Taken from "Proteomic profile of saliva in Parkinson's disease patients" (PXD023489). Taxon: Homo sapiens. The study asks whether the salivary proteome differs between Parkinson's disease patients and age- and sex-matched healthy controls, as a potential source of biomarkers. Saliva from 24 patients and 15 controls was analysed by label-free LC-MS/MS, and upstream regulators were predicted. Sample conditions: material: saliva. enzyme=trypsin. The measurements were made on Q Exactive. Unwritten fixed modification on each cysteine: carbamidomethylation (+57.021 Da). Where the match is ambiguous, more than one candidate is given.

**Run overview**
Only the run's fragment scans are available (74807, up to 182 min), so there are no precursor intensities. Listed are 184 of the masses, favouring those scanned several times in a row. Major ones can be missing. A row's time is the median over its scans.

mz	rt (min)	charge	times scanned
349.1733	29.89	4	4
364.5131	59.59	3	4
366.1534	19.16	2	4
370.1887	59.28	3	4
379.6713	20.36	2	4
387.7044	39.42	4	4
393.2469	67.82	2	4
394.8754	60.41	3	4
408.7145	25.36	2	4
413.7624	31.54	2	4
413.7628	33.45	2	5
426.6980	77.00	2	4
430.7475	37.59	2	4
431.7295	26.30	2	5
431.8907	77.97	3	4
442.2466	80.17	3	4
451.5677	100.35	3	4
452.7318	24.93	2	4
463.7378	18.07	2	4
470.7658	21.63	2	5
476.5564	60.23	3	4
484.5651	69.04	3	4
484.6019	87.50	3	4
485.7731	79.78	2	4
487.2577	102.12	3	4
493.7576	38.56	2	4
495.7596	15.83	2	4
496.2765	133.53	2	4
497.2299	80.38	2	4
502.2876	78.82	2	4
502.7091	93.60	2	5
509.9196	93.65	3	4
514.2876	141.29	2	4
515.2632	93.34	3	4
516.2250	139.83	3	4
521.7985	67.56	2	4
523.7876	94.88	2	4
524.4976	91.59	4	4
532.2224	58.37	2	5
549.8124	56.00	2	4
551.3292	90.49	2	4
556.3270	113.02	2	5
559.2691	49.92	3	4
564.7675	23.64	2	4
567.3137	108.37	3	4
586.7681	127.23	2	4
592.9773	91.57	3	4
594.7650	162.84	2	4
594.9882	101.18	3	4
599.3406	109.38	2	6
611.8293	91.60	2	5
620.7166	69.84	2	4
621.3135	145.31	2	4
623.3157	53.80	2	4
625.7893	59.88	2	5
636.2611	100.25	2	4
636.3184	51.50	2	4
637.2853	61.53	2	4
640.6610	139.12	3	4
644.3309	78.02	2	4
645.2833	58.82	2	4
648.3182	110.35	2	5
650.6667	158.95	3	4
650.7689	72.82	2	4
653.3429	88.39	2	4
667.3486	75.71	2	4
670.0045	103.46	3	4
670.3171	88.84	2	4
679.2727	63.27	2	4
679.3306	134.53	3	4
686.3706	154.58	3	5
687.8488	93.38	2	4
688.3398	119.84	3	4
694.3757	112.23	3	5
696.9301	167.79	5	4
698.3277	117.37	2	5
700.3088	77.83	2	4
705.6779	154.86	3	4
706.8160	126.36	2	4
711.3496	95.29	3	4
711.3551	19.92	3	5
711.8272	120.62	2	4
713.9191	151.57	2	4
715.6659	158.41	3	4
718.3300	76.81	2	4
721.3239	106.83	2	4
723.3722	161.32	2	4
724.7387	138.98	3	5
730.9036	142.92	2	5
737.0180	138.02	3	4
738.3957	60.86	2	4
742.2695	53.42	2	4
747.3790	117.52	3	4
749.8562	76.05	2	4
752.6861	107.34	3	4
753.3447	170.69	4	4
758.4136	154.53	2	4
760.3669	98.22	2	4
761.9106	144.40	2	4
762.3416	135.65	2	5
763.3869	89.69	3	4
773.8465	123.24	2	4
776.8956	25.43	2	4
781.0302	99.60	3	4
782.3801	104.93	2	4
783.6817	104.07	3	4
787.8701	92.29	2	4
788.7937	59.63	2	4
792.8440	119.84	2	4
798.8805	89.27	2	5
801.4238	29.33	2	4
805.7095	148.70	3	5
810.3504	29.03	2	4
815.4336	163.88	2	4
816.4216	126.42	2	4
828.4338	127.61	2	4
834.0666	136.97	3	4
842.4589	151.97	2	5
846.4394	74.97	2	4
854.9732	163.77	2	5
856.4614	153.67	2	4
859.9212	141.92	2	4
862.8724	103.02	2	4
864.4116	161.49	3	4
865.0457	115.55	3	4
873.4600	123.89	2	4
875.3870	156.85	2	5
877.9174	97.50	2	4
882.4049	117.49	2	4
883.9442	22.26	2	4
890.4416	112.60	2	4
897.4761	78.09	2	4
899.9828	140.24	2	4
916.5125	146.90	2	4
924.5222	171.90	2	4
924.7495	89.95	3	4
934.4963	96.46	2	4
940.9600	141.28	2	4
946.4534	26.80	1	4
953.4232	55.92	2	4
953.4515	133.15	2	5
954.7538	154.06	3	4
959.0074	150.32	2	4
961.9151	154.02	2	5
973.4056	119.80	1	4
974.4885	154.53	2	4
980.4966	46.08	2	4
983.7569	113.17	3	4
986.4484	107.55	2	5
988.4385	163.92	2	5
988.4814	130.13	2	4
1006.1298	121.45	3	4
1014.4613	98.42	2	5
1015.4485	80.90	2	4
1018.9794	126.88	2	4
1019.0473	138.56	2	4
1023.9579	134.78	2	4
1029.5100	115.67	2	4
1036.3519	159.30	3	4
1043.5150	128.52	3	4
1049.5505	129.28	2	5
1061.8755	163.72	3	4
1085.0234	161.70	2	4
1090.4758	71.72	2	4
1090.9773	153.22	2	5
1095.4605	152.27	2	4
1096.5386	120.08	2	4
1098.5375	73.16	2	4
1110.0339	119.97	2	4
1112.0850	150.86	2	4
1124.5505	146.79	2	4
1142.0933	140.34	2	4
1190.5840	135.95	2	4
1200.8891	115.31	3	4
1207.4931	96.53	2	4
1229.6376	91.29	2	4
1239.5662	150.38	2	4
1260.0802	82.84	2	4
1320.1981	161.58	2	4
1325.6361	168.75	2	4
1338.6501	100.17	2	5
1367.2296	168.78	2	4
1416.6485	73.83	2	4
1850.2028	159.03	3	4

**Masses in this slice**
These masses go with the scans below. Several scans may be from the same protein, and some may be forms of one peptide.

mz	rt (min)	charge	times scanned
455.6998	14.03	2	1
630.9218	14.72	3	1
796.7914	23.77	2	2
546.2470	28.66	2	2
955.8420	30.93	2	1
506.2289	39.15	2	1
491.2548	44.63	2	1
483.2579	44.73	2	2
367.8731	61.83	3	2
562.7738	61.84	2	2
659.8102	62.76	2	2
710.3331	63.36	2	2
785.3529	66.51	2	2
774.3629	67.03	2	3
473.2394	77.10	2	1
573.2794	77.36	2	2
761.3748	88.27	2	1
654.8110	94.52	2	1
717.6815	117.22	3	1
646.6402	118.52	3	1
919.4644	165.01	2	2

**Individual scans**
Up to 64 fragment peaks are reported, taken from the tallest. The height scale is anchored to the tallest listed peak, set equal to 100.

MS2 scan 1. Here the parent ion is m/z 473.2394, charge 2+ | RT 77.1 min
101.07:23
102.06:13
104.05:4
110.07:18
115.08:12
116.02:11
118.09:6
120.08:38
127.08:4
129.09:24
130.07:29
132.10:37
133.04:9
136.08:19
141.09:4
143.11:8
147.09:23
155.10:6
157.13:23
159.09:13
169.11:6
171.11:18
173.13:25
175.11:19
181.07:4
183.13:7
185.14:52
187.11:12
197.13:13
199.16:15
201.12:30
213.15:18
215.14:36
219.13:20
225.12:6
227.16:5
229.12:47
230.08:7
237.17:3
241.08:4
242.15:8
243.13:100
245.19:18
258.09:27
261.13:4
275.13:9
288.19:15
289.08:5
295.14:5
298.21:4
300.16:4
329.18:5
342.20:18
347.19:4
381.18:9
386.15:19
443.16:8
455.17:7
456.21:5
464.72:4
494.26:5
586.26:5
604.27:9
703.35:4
Peptide: LEVPCQSL (95%)
Protein: Mucin-5B (MUC5B, Q9HC84)
Explained peaks:
* 132.10 = y1
* 219.13 = y2
* 347.19 = y3
* 604.27 = y5
* 703.35 = y6
* 243.13 = b2
* 342.20 = b3
* 201.12 = y2-H2O
* 329.18 = y3-H2O
* 586.26 = y5-H2O
* 225.12 = b2-H2O
* 215.14 = a2
* 464.72 = prec-NH3++
* 386.15 = PCQ internal
* 101.07 = imm(Q)

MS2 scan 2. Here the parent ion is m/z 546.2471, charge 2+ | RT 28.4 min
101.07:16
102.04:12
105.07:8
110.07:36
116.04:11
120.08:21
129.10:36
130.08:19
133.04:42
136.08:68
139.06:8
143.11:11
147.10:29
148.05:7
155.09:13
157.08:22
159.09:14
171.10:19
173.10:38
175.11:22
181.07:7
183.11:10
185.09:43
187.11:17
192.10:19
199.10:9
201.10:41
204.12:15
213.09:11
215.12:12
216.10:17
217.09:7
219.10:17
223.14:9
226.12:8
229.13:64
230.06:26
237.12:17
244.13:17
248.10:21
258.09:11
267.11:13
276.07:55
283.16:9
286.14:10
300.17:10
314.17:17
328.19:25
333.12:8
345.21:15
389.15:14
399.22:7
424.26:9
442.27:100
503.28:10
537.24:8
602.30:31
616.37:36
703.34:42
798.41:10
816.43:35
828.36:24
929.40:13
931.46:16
Peptide: CDLTCPPTK (99%)
Protein: Mucin-5B (MUC5B, Q9HC84)
Explained peaks:
* 345.21 = y3
* 442.27 = y4
* 602.30 = y5
* 703.34 = y6
* 816.43 = y7
* 931.46 = y8
* 276.07 = b2
* 389.15 = b3
* 328.19 = y3-NH3
* 424.26 = y4-H2O
* 798.41 = y7-H2O
* 133.04 = a1
* 537.24 = prec-H2O++

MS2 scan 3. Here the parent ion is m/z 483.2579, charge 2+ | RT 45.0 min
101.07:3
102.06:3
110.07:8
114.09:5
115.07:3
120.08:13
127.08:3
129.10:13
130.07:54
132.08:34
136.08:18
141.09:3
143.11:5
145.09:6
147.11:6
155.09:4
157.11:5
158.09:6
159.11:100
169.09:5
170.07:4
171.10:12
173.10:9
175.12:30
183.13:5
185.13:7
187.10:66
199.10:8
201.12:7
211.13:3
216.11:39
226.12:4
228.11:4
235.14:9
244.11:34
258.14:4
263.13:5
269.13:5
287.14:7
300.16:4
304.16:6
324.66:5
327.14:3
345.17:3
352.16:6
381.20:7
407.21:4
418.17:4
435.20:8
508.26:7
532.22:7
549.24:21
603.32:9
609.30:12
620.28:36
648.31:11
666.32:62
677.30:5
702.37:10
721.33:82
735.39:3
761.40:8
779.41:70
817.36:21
Peptide: SVLGTTTMR (99%)
Protein: Mucin-5B (MUC5B, Q9HC84)
Explained peaks:
* 175.12 = y1
* 407.21 = y3
* 508.26 = y4
* 609.30 = y5
* 666.32 = y6
* 779.41 = y7
* 158.09 = y1-NH3
* 648.31 = y6-H2O
* 324.66 = y6-H2O++
* 761.40 = y7-H2O
* 381.20 = y7-H2O++
* 159.11 = a2

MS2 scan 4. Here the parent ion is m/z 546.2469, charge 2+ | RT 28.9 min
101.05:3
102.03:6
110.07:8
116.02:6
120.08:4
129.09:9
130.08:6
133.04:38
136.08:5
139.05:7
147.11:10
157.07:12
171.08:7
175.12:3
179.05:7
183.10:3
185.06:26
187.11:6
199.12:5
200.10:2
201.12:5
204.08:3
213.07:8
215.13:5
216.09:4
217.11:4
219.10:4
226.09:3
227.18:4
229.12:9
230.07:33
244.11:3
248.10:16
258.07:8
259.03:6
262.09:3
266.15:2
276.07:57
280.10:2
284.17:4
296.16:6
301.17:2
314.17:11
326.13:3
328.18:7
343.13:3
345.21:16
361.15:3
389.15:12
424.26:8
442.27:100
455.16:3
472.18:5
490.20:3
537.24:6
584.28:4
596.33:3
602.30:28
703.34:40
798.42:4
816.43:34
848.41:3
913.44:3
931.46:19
Same precursor as scan 2. The peaks in common include scan 2's b2, b3, y3, y4, y5, y6, y7 and y8.
Peptide: CDLTCPPTK (99%)
Protein: Mucin-5B (MUC5B, Q9HC84)
Explained peaks:
* 345.21 = y3
* 442.27 = y4
* 602.30 = y5
* 703.34 = y6
* 816.43 = y7
* 931.46 = y8
* 276.07 = b2
* 389.15 = b3
* 490.20 = b4
* 424.26 = y4-H2O
* 584.28 = y5-H2O
* 798.42 = y7-H2O
* 913.44 = y8-H2O
* 133.04 = a1
* 361.15 = a3
* 537.24 = prec-H2O++
* 201.12 = DL-CO internal
* 229.12 = DL internal
* 262.09 = TC internal
* 296.16 = PPT internal

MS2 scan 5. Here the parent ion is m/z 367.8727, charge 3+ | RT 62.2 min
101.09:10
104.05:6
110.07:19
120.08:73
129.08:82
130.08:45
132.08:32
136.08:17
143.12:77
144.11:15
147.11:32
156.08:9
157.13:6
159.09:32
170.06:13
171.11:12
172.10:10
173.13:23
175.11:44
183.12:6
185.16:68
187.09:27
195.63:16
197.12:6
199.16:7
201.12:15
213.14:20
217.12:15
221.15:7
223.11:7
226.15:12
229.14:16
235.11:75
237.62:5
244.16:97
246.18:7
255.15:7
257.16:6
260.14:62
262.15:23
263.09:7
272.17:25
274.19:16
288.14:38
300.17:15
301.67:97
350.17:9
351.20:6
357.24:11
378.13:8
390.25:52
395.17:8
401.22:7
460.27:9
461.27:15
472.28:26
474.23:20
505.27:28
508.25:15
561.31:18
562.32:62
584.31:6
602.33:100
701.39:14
Peptide: TWLVPDSRK (99%)
Protein: Mucin-5B (MUC5B, Q9HC84)
Explained peaks:
* 147.11 = y1
* 390.25 = y3
* 195.63 = y3++
* 505.27 = y4
* 602.33 = y5
* 301.67 = y5++
* 701.39 = y6
* 351.20 = y6++
* 288.14 = b2
* 401.22 = b3
* 584.31 = y5-H2O
* 260.14 = a2
* 159.09 = imm(W)

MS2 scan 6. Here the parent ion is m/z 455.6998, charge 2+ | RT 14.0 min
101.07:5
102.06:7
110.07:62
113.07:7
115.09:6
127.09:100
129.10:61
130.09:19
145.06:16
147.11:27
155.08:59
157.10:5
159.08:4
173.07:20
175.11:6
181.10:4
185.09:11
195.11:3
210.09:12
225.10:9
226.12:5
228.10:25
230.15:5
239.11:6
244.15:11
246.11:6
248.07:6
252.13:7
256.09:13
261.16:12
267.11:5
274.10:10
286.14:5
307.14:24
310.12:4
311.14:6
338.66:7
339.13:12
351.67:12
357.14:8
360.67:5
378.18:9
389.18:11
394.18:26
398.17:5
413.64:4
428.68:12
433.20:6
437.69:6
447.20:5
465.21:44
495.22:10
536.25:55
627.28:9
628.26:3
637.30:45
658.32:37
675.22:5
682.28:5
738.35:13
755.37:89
Peptide: DGTTAASCK (99%)
Protein: Mucin-5B (MUC5B, Q9HC84)
Explained peaks:
* 147.11 = y1
* 307.14 = y2
* 394.18 = y3
* 465.21 = y4
* 536.25 = y5
* 637.30 = y6
* 738.35 = y7
* 274.10 = b3
* 130.09 = y1-NH3
* 447.20 = y4-H2O
* 360.67 = y7-H2O++
* 389.18 = y8-H2O++
* 256.09 = b3-H2O
* 357.14 = b4-H2O
* 145.06 = a2
* 246.11 = a3

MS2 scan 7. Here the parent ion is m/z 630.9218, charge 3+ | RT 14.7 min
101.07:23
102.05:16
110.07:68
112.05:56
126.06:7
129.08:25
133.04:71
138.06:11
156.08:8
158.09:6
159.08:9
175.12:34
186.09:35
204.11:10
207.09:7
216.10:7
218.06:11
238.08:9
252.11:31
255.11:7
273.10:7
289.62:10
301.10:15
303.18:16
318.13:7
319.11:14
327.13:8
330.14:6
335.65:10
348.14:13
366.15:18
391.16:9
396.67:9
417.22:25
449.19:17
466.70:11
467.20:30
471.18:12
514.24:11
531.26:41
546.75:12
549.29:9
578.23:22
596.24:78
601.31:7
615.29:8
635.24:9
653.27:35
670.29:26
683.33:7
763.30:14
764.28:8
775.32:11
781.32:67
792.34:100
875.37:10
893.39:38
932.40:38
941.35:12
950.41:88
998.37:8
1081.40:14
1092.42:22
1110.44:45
Peptide: HNNTEGQCGTCTNNQR (99%)
Protein: Mucin-5B (MUC5B, Q9HC84)
Explained peaks:
* 175.12 = y1
* 303.18 = y2
* 417.22 = y3
* 531.26 = y4
* 792.34 = y6
* 396.67 = y6++
* 893.39 = y7
* 950.41 = y8
* 1110.44 = y9
* 763.30 = y13++
* 252.11 = b2
* 366.15 = b3
* 467.20 = b4
* 596.24 = b5
* 653.27 = b6
* 327.13 = b6++
* 781.32 = b7
* 391.16 = b7++
* 941.35 = b8
* 471.18 = b8++
* 998.37 = b9
* 158.09 = y1-NH3
* 514.24 = y4-NH3
* 615.29 = y5-NH3
* 775.32 = y6-NH3
* 875.37 = y7-H2O
* 932.40 = y8-H2O
* 466.70 = y8-H2O++
* 1092.42 = y9-H2O
* 348.14 = b3-H2O
* 449.19 = b4-H2O
* 578.23 = b5-H2O
* 289.62 = b5-H2O++
* 635.24 = b6-H2O
* 318.13 = b6-H2O++
* 764.28 = b7-NH3
* 1081.40 = b10-H2O
* 159.08 = GT internal
* 186.09 = GQ internal
* 216.10 = NT internal
* 218.06 = CG internal
* 301.10 = CGT-H2O internal
* 319.11 = CGT internal
* 330.14 = NNT internal
* 102.05 = imm(E)
* 110.07 = imm(H)
* 133.04 = imm(C(cam))

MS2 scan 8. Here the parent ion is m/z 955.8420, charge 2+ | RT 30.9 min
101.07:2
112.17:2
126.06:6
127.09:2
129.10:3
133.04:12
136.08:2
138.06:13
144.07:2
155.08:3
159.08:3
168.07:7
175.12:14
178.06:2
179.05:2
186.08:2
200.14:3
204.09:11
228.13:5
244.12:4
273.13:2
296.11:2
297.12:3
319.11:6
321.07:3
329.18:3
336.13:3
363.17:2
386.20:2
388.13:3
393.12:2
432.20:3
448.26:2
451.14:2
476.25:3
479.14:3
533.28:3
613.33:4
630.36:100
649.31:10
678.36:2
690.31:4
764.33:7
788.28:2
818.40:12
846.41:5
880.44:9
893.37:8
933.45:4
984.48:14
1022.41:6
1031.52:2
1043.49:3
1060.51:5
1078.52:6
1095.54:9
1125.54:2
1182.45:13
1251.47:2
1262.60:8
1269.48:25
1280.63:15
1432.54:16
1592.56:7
Peptide: TGCCYSCEEDSCQVR (99%)
Protein: Mucin-5B (MUC5B, Q9HC84)
Explained peaks:
* 175.12 = y1
* 649.31 = y5
* 764.33 = y6
* 893.37 = y7
* 1022.41 = y8
* 1182.45 = y9
* 1269.48 = y10
* 1432.54 = y11
* 1592.56 = y12
* 159.08 = b2
* 319.11 = b3
* 479.14 = b4
* 1251.47 = y10-H2O
* 788.28 = y12-NH3++
* 451.14 = a4
* 101.07 = imm(Q)
* 136.08 = imm(Y)

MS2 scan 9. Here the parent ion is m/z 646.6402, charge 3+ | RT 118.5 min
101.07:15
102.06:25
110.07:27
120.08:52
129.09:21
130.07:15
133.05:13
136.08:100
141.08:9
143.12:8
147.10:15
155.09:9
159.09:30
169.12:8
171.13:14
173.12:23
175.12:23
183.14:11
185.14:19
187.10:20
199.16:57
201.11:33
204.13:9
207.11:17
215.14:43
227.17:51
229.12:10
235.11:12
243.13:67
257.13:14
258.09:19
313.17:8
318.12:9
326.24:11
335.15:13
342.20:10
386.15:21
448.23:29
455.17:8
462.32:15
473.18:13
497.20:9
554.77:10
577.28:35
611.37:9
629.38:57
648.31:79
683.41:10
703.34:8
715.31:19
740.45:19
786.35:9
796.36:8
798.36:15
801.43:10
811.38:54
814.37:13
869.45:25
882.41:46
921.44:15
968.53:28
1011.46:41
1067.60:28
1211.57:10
Compared with scan 1, this peptide measures about 992.43 Da heavier. The peaks in common include scan 1's b2 and b3. Shifted by that mass: that scan's y2 to 1211.57 (y10 here).
Peptide: LEVPCQSLEAYAELCR (99%)
Protein: Mucin-5B (MUC5B, Q9HC84)
Explained peaks:
* 175.12 = y1
* 335.15 = y2
* 448.23 = y3
* 577.28 = y4
* 648.31 = y5
* 811.38 = y6
* 882.41 = y7
* 1011.46 = y8
* 1211.57 = y10
* 243.13 = b2
* 342.20 = b3
* 814.37 = b7
* 318.12 = y2-NH3
* 796.36 = b7-H2O
* 215.14 = a2
* 386.15 = PCQ internal
* 473.18 = PCQS internal
* 715.31 = PCQSLE internal
* 101.07 = imm(Q)
* 102.06 = imm(E)
* 136.08 = imm(Y)

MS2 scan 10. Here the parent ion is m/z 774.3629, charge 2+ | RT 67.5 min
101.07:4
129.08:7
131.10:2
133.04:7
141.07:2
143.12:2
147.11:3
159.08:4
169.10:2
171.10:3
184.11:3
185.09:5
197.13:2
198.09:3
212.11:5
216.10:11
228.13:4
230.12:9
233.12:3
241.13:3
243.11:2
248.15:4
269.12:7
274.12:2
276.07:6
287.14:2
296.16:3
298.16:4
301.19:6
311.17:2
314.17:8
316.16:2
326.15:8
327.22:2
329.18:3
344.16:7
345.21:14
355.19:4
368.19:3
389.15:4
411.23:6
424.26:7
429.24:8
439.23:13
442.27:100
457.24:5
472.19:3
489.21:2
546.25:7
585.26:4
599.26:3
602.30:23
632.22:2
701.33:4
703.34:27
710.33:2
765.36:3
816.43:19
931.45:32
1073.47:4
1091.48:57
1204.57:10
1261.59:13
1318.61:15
Relative to scan 2, the neutral mass is about 456.23 Da heavier. Recurring here: scan 2's y3, y4, y5, y6, y7 and y8.
Peptide: GATGGLCDLTCPPTK (99%)
Protein: Mucin-5B (MUC5B, Q9HC84)
Explained peaks:
* 147.11 = y1
* 345.21 = y3
* 442.27 = y4
* 602.30 = y5
* 703.34 = y6
* 816.43 = y7
* 931.45 = y8
* 1091.48 = y9
* 546.25 = y9++
* 1204.57 = y10
* 1261.59 = y11
* 1318.61 = y12
* 710.33 = y13++
* 230.12 = b3
* 287.14 = b4
* 344.16 = b5
* 457.24 = b6
* 424.26 = y4-H2O
* 585.26 = y5-NH3
* 1073.47 = y9-H2O
* 701.33 = y13-H2O++
* 269.12 = b4-H2O
* 326.15 = b5-H2O
* 439.23 = b6-H2O
* 599.26 = b7-H2O
* 101.07 = a2
* 316.16 = a5
* 429.24 = a6
* 765.36 = prec-H2O++
* 141.07 = TG-H2O internal
* 159.08 = TG internal
* 198.09 = TGG-H2O internal
* 216.10 = TGG internal
* 274.12 = LC internal
* 276.07 = CD internal
* 296.16 = PPT internal
* 329.18 = TGGL internal
* 389.15 = LCD internal
* 133.04 = imm(C(cam))

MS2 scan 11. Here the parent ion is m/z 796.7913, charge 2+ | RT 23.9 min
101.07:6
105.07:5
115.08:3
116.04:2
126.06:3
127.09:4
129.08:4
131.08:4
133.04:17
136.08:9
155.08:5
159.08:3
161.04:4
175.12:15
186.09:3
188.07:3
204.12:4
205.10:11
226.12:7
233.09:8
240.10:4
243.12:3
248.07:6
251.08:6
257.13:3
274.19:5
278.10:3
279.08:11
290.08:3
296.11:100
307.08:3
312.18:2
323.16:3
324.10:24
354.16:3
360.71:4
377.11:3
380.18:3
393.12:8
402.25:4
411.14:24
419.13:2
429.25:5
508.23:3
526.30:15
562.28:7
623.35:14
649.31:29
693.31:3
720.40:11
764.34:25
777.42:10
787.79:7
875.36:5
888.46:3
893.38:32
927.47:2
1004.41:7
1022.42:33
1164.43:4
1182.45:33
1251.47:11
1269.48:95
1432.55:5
Against scan 8, the neutral mass is about 318.10 Da lighter. The peaks in common include that scan's y1, y5, y6, y7, y8, y9, y10 and y11.
Peptide: CYSCEEDSCQVR (99%)
Protein: Mucin-5B (MUC5B, Q9HC84)
Explained peaks:
* 175.12 = y1
* 274.19 = y2
* 402.25 = y3
* 562.28 = y4
* 649.31 = y5
* 764.34 = y6
* 893.38 = y7
* 1022.42 = y8
* 1182.45 = y9
* 1269.48 = y10
* 1432.55 = y11
* 324.10 = b2
* 411.14 = b3
* 875.36 = y7-H2O
* 1004.41 = y8-H2O
* 1164.43 = y9-H2O
* 1251.47 = y10-H2O
* 393.12 = b3-H2O
* 133.04 = a1
* 296.11 = a2
* 787.79 = prec-H2O++
* 248.07 = SC internal
* 290.08 = CE internal
* 377.11 = SCE internal
* 101.07 = imm(Q)
* 136.08 = imm(Y)

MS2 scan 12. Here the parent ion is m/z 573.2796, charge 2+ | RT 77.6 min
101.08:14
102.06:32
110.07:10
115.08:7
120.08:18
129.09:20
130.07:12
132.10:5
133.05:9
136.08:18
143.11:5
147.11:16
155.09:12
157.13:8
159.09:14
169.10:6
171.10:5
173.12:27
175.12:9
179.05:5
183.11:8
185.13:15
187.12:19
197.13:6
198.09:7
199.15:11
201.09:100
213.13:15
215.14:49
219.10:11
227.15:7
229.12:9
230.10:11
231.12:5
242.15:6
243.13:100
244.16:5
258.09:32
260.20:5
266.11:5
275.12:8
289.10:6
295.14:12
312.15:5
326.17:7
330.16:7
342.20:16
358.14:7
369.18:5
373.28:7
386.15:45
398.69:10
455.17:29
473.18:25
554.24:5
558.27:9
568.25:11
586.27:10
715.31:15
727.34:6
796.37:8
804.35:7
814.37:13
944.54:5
Relative to scan 1, this peptide measures about 200.08 Da heavier. Shared peaks include that scan's b2 and b3. Shifted by that mass: scan 1's y5 to 804.35 (y7 here).
Peptide: LEVPCQSLEA (98%)
Protein: Mucin-5B (MUC5B, Q9HC84)
Explained peaks:
* 219.10 = y2
* 804.35 = y7
* 243.13 = b2
* 342.20 = b3
* 727.34 = b6
* 814.37 = b7
* 796.37 = b7-H2O
* 215.14 = a2
* 312.15 = SLE-H2O internal
* 326.17 = EVP internal
* 330.16 = SLE internal
* 386.15 = PCQ internal
* 473.18 = PCQS internal
* 586.27 = PCQSL internal
* 715.31 = PCQSLE internal
* 102.06 = imm(E)

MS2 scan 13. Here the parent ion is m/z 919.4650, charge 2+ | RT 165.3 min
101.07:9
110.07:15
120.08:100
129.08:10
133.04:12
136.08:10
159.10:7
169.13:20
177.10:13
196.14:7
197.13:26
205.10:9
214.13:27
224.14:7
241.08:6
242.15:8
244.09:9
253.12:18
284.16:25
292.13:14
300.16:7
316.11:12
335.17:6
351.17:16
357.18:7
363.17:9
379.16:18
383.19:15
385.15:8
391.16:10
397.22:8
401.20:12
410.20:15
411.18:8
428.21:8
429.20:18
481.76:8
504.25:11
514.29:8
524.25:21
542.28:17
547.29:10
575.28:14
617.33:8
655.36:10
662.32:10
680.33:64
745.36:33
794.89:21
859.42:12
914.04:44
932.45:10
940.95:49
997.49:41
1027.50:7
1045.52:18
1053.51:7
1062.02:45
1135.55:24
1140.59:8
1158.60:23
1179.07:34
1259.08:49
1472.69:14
Peptide: EEGLILFDQIPVSSGFS (90%)
Protein: Mucin-5B (MUC5B, Q9HC84)
Explained peaks:
* 253.12 = y2
* 680.33 = y7
* 316.11 = b3
* 429.20 = b4
* 542.28 = b5
* 655.36 = b6
* 1045.52 = b9
* 1158.60 = b10
* 292.13 = y3-H2O
* 379.16 = y4-H2O
* 662.32 = y7-H2O
* 241.08 = b2-H2O
* 1140.59 = b10-H2O
* 401.20 = a4
* 514.29 = a5
* 284.16 = PVS internal
* 300.16 = EGL internal
* 357.18 = DQI internal
* 391.16 = FDQ internal
* 428.21 = PVSSG internal
* 504.25 = LFDQ internal
* 575.28 = PVSSGF internal
* 101.07 = imm(Q)
* 120.08 = imm(F)

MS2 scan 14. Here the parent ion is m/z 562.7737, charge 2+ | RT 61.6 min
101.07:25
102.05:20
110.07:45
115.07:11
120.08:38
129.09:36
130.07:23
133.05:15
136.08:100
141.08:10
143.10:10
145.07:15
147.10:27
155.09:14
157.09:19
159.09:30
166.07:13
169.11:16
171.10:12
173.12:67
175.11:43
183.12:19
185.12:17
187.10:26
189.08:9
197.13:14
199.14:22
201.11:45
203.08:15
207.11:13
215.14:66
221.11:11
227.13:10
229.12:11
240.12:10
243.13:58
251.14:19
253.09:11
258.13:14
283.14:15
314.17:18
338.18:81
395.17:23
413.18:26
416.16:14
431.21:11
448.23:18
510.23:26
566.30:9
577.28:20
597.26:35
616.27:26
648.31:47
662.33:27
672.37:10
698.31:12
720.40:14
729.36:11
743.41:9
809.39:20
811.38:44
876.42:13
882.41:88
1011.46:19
Against scan 9, the neutral mass is about 813.37 Da lighter. Recurring here: that scan's b2, y3, y4, y5, y6, y7 and y8.
Peptide: LEAYAELCR (99%)
Protein: Mucin-5B (MUC5B, Q9HC84)
Explained peaks:
* 448.23 = y3
* 577.28 = y4
* 648.31 = y5
* 811.38 = y6
* 882.41 = y7
* 1011.46 = y8
* 243.13 = b2
* 314.17 = b3
* 431.21 = y3-NH3
* 215.14 = a2
* 102.05 = imm(E)
* 136.08 = imm(Y)

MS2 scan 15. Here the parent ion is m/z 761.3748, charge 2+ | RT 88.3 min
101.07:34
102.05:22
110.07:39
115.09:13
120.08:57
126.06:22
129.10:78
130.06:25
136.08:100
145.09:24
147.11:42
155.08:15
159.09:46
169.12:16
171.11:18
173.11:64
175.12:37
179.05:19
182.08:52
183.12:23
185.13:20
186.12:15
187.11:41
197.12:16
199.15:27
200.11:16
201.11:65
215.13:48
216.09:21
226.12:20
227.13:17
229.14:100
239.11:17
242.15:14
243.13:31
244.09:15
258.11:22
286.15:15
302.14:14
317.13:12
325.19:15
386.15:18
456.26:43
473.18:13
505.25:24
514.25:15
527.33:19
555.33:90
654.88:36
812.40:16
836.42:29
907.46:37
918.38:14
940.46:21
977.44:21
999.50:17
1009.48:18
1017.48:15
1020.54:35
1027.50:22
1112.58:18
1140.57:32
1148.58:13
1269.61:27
Peptide: GRLEVPCQSLEAY (99%)
Protein: Mucin-5B (MUC5B, Q9HC84)
Explained peaks:
* 182.08 = y1
* 456.26 = b4
* 555.33 = b5
* 812.40 = b7
* 940.46 = b8
* 1027.50 = b9
* 514.25 = b9++
* 1140.57 = b10
* 1269.61 = b11
* 1009.48 = b9-H2O
* 505.25 = b9-H2O++
* 527.33 = a5
* 999.50 = a9
* 1112.58 = a10
* 386.15 = PCQ internal
* 473.18 = PCQS internal
* 101.07 = imm(Q)
* 102.05 = imm(E)
* 136.08 = imm(Y)

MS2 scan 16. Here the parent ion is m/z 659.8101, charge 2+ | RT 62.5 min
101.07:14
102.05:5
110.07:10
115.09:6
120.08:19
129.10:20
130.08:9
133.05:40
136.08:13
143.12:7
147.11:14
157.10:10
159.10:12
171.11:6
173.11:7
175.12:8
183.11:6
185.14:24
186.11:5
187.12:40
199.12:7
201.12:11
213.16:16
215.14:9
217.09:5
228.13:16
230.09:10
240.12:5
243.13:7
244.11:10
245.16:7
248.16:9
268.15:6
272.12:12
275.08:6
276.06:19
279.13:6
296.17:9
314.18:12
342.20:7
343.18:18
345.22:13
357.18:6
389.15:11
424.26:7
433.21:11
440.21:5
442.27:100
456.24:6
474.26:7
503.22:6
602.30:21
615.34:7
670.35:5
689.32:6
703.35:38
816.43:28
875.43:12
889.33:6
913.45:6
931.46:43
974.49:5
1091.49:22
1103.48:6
Compared with scan 2, the neutral mass is about 227.13 Da heavier. Recurring here: scan 2's y3, y4, y5, y6, y7 and y8.
Peptide: GGLCDLTCPPTK (99%)
Protein: Mucin-5B (MUC5B, Q9HC84)
Explained peaks:
* 248.16 = y2
* 345.22 = y3
* 442.27 = y4
* 602.30 = y5
* 703.35 = y6
* 816.43 = y7
* 931.46 = y8
* 1091.49 = y9
* 228.13 = b3
* 424.26 = y4-H2O
* 913.45 = y8-H2O
* 389.15 = LCD internal

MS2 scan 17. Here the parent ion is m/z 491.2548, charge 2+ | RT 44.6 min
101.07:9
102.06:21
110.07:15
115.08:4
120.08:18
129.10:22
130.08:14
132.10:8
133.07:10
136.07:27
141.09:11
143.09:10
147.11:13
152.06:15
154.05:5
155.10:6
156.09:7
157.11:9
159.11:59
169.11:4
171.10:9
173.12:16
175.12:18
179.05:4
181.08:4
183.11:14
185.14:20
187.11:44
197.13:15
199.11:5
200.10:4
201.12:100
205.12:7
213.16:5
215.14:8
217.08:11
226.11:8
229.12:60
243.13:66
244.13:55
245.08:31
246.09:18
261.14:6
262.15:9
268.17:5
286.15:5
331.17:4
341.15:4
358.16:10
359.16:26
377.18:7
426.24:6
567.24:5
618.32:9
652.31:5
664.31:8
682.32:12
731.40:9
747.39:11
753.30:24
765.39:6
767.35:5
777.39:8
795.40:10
Against scan 3, this peptide measures about 15.99 Da heavier. The peaks in common include scan 3's y1. Moved by the same mass: that scan's y6 to 682.32, y7 to 795.40.
Peptide: SVLGTTTM(ox)R (50%)
Protein: Mucin-5B (MUC5B, Q9HC84), if the peptide is right
Explained peaks:
* 175.12 = y1
* 682.32 = y6
* 795.40 = y7
* 187.11 = b2
* 618.32 = y6-CH4SO
* 664.31 = y6-H2O
* 731.40 = y7-CH4SO
* 777.39 = y7-H2O

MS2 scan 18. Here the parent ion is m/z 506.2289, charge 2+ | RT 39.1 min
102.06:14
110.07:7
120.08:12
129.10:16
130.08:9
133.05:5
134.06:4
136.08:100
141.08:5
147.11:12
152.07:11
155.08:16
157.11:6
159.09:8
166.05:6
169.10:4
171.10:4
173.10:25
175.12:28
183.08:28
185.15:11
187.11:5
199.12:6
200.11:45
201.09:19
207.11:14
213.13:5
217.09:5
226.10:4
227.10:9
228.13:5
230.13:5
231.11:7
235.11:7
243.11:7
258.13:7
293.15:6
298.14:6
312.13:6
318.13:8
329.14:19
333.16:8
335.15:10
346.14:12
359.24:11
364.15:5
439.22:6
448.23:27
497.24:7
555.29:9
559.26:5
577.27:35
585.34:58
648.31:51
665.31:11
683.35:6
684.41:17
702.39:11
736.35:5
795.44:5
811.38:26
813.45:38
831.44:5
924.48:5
Compared with scan 14, the neutral mass is about 113.09 Da lighter. Recurring here: that scan's y3, y4, y5 and y6.
Peptide: EAYAELCR (90%)
Protein: Mucin-5B (MUC5B, Q9HC84)
Explained peaks:
* 175.12 = y1
* 335.15 = y2
* 448.23 = y3
* 577.27 = y4
* 648.31 = y5
* 811.38 = y6
* 364.15 = b3
* 559.26 = y4-H2O
* 346.14 = b3-H2O
* 102.06 = a1
* 136.08 = imm(Y)

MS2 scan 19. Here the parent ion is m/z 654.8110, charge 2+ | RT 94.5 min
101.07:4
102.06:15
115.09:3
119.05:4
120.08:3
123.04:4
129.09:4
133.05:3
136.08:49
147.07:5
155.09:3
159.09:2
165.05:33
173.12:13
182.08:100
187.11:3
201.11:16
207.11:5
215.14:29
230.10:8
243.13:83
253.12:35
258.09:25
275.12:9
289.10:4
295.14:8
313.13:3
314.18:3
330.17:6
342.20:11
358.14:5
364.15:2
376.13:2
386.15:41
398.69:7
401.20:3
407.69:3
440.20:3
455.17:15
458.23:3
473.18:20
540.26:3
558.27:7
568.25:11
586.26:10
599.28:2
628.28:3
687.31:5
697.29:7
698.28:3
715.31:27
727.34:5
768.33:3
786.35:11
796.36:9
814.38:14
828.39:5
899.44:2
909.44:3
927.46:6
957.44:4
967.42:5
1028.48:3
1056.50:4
Against scan 12, this peptide measures about 163.06 Da heavier. Recurring here: that scan's b2, b3, b6 and b7. Shifted by that mass: that scan's y7 to 967.42 (y8 here).
Peptide: LEVPCQSLEAY (99%)
Protein: Mucin-5B (MUC5B, Q9HC84)
Explained peaks:
* 182.08 = y1
* 253.12 = y2
* 967.42 = y8
* 243.13 = b2
* 342.20 = b3
* 599.28 = b5
* 727.34 = b6
* 814.38 = b7
* 927.46 = b8
* 1056.50 = b9
* 796.36 = b7-H2O
* 909.44 = b8-H2O
* 215.14 = a2
* 230.10 = PC-CO internal
* 258.09 = PC internal
* 289.10 = CQ internal
* 330.17 = SLE internal
* 376.13 = CQS internal
* 386.15 = PCQ internal
* 458.23 = QSLE internal
* 473.18 = PCQS internal
* 586.26 = PCQSL internal
* 715.31 = PCQSLE internal
* 101.07 = imm(Q)
* 102.06 = imm(E)
* 136.08 = imm(Y)

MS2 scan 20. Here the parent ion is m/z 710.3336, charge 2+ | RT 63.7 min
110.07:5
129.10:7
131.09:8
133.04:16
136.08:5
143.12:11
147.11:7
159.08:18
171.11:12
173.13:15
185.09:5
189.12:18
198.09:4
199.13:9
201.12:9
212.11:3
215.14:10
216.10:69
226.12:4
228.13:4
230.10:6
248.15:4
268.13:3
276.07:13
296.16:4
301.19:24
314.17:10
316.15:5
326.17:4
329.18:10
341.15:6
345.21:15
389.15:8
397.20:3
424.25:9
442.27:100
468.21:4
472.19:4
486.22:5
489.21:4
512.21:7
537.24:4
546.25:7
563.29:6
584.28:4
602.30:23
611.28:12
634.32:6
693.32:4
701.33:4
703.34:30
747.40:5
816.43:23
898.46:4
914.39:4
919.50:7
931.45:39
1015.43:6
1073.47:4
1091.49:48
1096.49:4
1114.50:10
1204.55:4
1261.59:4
Against scan 16, the neutral mass is about 101.05 Da heavier. The peaks in common include that scan's y3, y4, y5, y6, y7, y8 and y9. Shifted by that mass: that scan's b3 to 329.18 (b4 here).
Peptide: TGGLCDLTCPPTK (99%)
Protein: Mucin-5B (MUC5B, Q9HC84)
Explained peaks:
* 345.21 = y3
* 442.27 = y4
* 602.30 = y5
* 703.34 = y6
* 816.43 = y7
* 931.45 = y8
* 1091.49 = y9
* 546.25 = y9++
* 1261.59 = y11
* 159.08 = b2
* 216.10 = b3
* 329.18 = b4
* 489.21 = b5
* 584.28 = y5-H2O
* 1073.47 = y9-H2O
* 537.24 = y9-H2O++
* 198.09 = b3-H2O
* 301.19 = a4
* 701.33 = prec-H2O++
* 215.14 = LT internal
* 228.13 = GGL internal
* 276.07 = CD internal
* 296.16 = PPT internal
* 389.15 = LCD internal
* 133.04 = imm(C(cam))

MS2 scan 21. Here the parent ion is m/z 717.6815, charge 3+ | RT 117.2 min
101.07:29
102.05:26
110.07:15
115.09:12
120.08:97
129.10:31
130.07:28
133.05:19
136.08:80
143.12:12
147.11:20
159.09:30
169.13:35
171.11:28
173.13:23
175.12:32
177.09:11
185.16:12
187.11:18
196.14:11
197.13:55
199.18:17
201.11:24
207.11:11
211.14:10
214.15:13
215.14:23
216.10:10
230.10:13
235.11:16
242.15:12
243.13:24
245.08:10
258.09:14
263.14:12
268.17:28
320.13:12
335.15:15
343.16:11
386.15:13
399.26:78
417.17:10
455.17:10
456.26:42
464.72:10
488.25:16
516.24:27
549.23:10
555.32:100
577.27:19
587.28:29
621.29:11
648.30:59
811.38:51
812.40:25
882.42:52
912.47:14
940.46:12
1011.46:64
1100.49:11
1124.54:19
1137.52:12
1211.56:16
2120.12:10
Compared with scan 9, the neutral mass is about 213.12 Da heavier. Recurring here: that scan's y1, y2, y4, y6, y7, y8 and y10. Moved by the same mass: that scan's b2 to 456.26 (b4 here), b3 to 555.32 (b5 here).
Peptide: GRLEVPCQSLEAYAELCR (99%)
Protein: Mucin-5B (MUC5B, Q9HC84)
Explained peaks:
* 175.12 = y1
* 335.15 = y2
* 577.27 = y4
* 811.38 = y6
* 882.42 = y7
* 1011.46 = y8
* 1124.54 = y9
* 1211.56 = y10
* 456.26 = b4
* 555.32 = b5
* 812.40 = b7
* 940.46 = b8
* 912.47 = a8
* 386.15 = PCQ internal
* 101.07 = imm(Q)
* 102.05 = imm(E)
* 136.08 = imm(Y)

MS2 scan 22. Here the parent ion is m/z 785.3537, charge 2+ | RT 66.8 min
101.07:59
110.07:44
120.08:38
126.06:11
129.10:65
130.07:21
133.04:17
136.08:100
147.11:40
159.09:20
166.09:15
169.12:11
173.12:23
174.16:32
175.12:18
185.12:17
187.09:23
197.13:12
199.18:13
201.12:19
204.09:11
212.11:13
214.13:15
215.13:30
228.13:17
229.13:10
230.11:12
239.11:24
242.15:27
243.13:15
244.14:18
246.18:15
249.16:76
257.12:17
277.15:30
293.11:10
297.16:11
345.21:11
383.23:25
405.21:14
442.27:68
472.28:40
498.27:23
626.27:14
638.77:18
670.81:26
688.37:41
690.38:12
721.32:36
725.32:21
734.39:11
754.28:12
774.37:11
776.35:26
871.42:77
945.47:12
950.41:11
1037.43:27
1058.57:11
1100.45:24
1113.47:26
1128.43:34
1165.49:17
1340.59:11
Against scan 10, the neutral mass is about 21.98 Da heavier. The peaks in common include that scan's b3, y1, y3 and y4. Moved by the same mass, divided by the ion's charge: scan 10's y9 to 1113.47, y12 to 1340.59, y13++ to 721.32.
Peptide: GATGGLCDLTCPPTK plus a sodium ion in place of a proton (+21.982 Da), site not determined (90%)
Protein: Mucin-5B (MUC5B, Q9HC84)
Explained peaks:
* 147.11 = y1
* 345.21 = y3
* 442.27 = y4
* 1113.47 = y9
* 1340.59 = y12
* 721.32 = y13++
* 230.11 = b3
* 754.28 = b8
* 212.11 = b3-H2O
* 101.07 = a2
* 776.35 = prec-H2O++
* 228.13 = GGL internal
* 133.04 = imm(C(cam))

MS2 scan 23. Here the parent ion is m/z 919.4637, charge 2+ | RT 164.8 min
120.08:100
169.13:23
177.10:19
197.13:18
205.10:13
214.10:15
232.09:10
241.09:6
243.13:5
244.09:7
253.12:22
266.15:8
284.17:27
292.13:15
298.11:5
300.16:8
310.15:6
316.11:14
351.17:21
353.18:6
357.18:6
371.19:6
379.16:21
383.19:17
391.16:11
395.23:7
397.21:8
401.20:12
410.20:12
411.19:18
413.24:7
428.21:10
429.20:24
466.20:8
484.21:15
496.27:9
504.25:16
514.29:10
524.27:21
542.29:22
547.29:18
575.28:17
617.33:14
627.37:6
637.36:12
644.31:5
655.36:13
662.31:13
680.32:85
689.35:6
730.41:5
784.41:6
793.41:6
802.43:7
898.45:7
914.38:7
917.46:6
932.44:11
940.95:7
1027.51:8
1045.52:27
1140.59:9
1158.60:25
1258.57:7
The same precursor as scan 13. Shared peaks include scan 13's b3, b4, b5, b6, b9, b10, y2 and y7.
Peptide: EEGLILFDQIPVSSGFS (99%)
Protein: Mucin-5B (MUC5B, Q9HC84)
Explained peaks:
* 253.12 = y2
* 484.21 = y5
* 680.32 = y7
* 793.41 = y8
* 316.11 = b3
* 429.20 = b4
* 542.29 = b5
* 655.36 = b6
* 802.43 = b7
* 917.46 = b8
* 1045.52 = b9
* 1158.60 = b10
* 292.13 = y3-H2O
* 379.16 = y4-H2O
* 466.20 = y5-H2O
* 662.31 = y7-H2O
* 298.11 = b3-H2O
* 411.19 = b4-H2O
* 524.27 = b5-H2O
* 637.36 = b6-H2O
* 1027.51 = b9-H2O
* 1140.59 = b10-H2O
* 401.20 = a4
* 514.29 = a5
* 627.37 = a6
* 169.13 = PV-CO internal
* 177.10 = GF-CO internal
* 197.13 = PV internal
* 205.10 = GF internal
* 232.09 = SSG internal
* 244.09 = DQ internal
* 300.16 = EGL internal
* 357.18 = DQI internal
* 371.19 = PVSS internal
* 391.16 = FDQ internal
* 413.24 = EGLI internal
* 428.21 = PVSSG internal
* 504.25 = LFDQ internal
* 575.28 = PVSSGF internal
* 120.08 = imm(F)

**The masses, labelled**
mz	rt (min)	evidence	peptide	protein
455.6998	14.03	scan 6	DGTTAASCK	MUC5B
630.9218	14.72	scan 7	HNNTEGQCGTCTNNQR	MUC5B
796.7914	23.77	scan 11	CYSCEEDSCQVR	MUC5B
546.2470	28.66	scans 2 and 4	CDLTCPPTK	MUC5B
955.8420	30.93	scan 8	TGCCYSCEEDSCQVR	MUC5B
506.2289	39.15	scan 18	EAYAELCR	MUC5B
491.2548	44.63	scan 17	SVLGTTTM(ox)R (uncertain)	MUC5B, if the peptide is right
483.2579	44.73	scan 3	SVLGTTTMR	MUC5B
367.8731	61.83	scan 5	TWLVPDSRK	MUC5B
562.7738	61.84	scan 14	LEAYAELCR	MUC5B
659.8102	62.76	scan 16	GGLCDLTCPPTK	MUC5B
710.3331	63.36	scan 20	TGGLCDLTCPPTK	MUC5B
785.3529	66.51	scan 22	GATGGLCDLTCPPTK + a sodium ion in place of a proton (+21.982 Da) (site open)	MUC5B
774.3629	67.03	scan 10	GATGGLCDLTCPPTK	MUC5B
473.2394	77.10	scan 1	LEVPCQSL	MUC5B
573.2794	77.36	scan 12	LEVPCQSLEA	MUC5B
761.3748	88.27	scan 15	GRLEVPCQSLEAY	MUC5B
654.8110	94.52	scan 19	LEVPCQSLEAY	MUC5B
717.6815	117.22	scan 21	GRLEVPCQSLEAYAELCR	MUC5B
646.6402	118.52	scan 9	LEVPCQSLEAYAELCR	MUC5B
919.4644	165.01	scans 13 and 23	EEGLILFDQIPVSSGFS	MUC5B

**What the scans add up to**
- Scans 1, 2, 3, 4, 5, 6, 7, 8, 9, 10, 11, 12, 13, 14, 15, 16, 18, 19, 20, 21, 22 and 23: 19 peptides of Mucin-5B (MUC5B, Q9HC84). These scans cover residues 5156-5172, 5179-5187, 5214-5229, 5236-5244, 5249-5257, 5322-5339, 5349-5363 and 5647-5661 of its 5762 residues. Scan 17 may belong here too.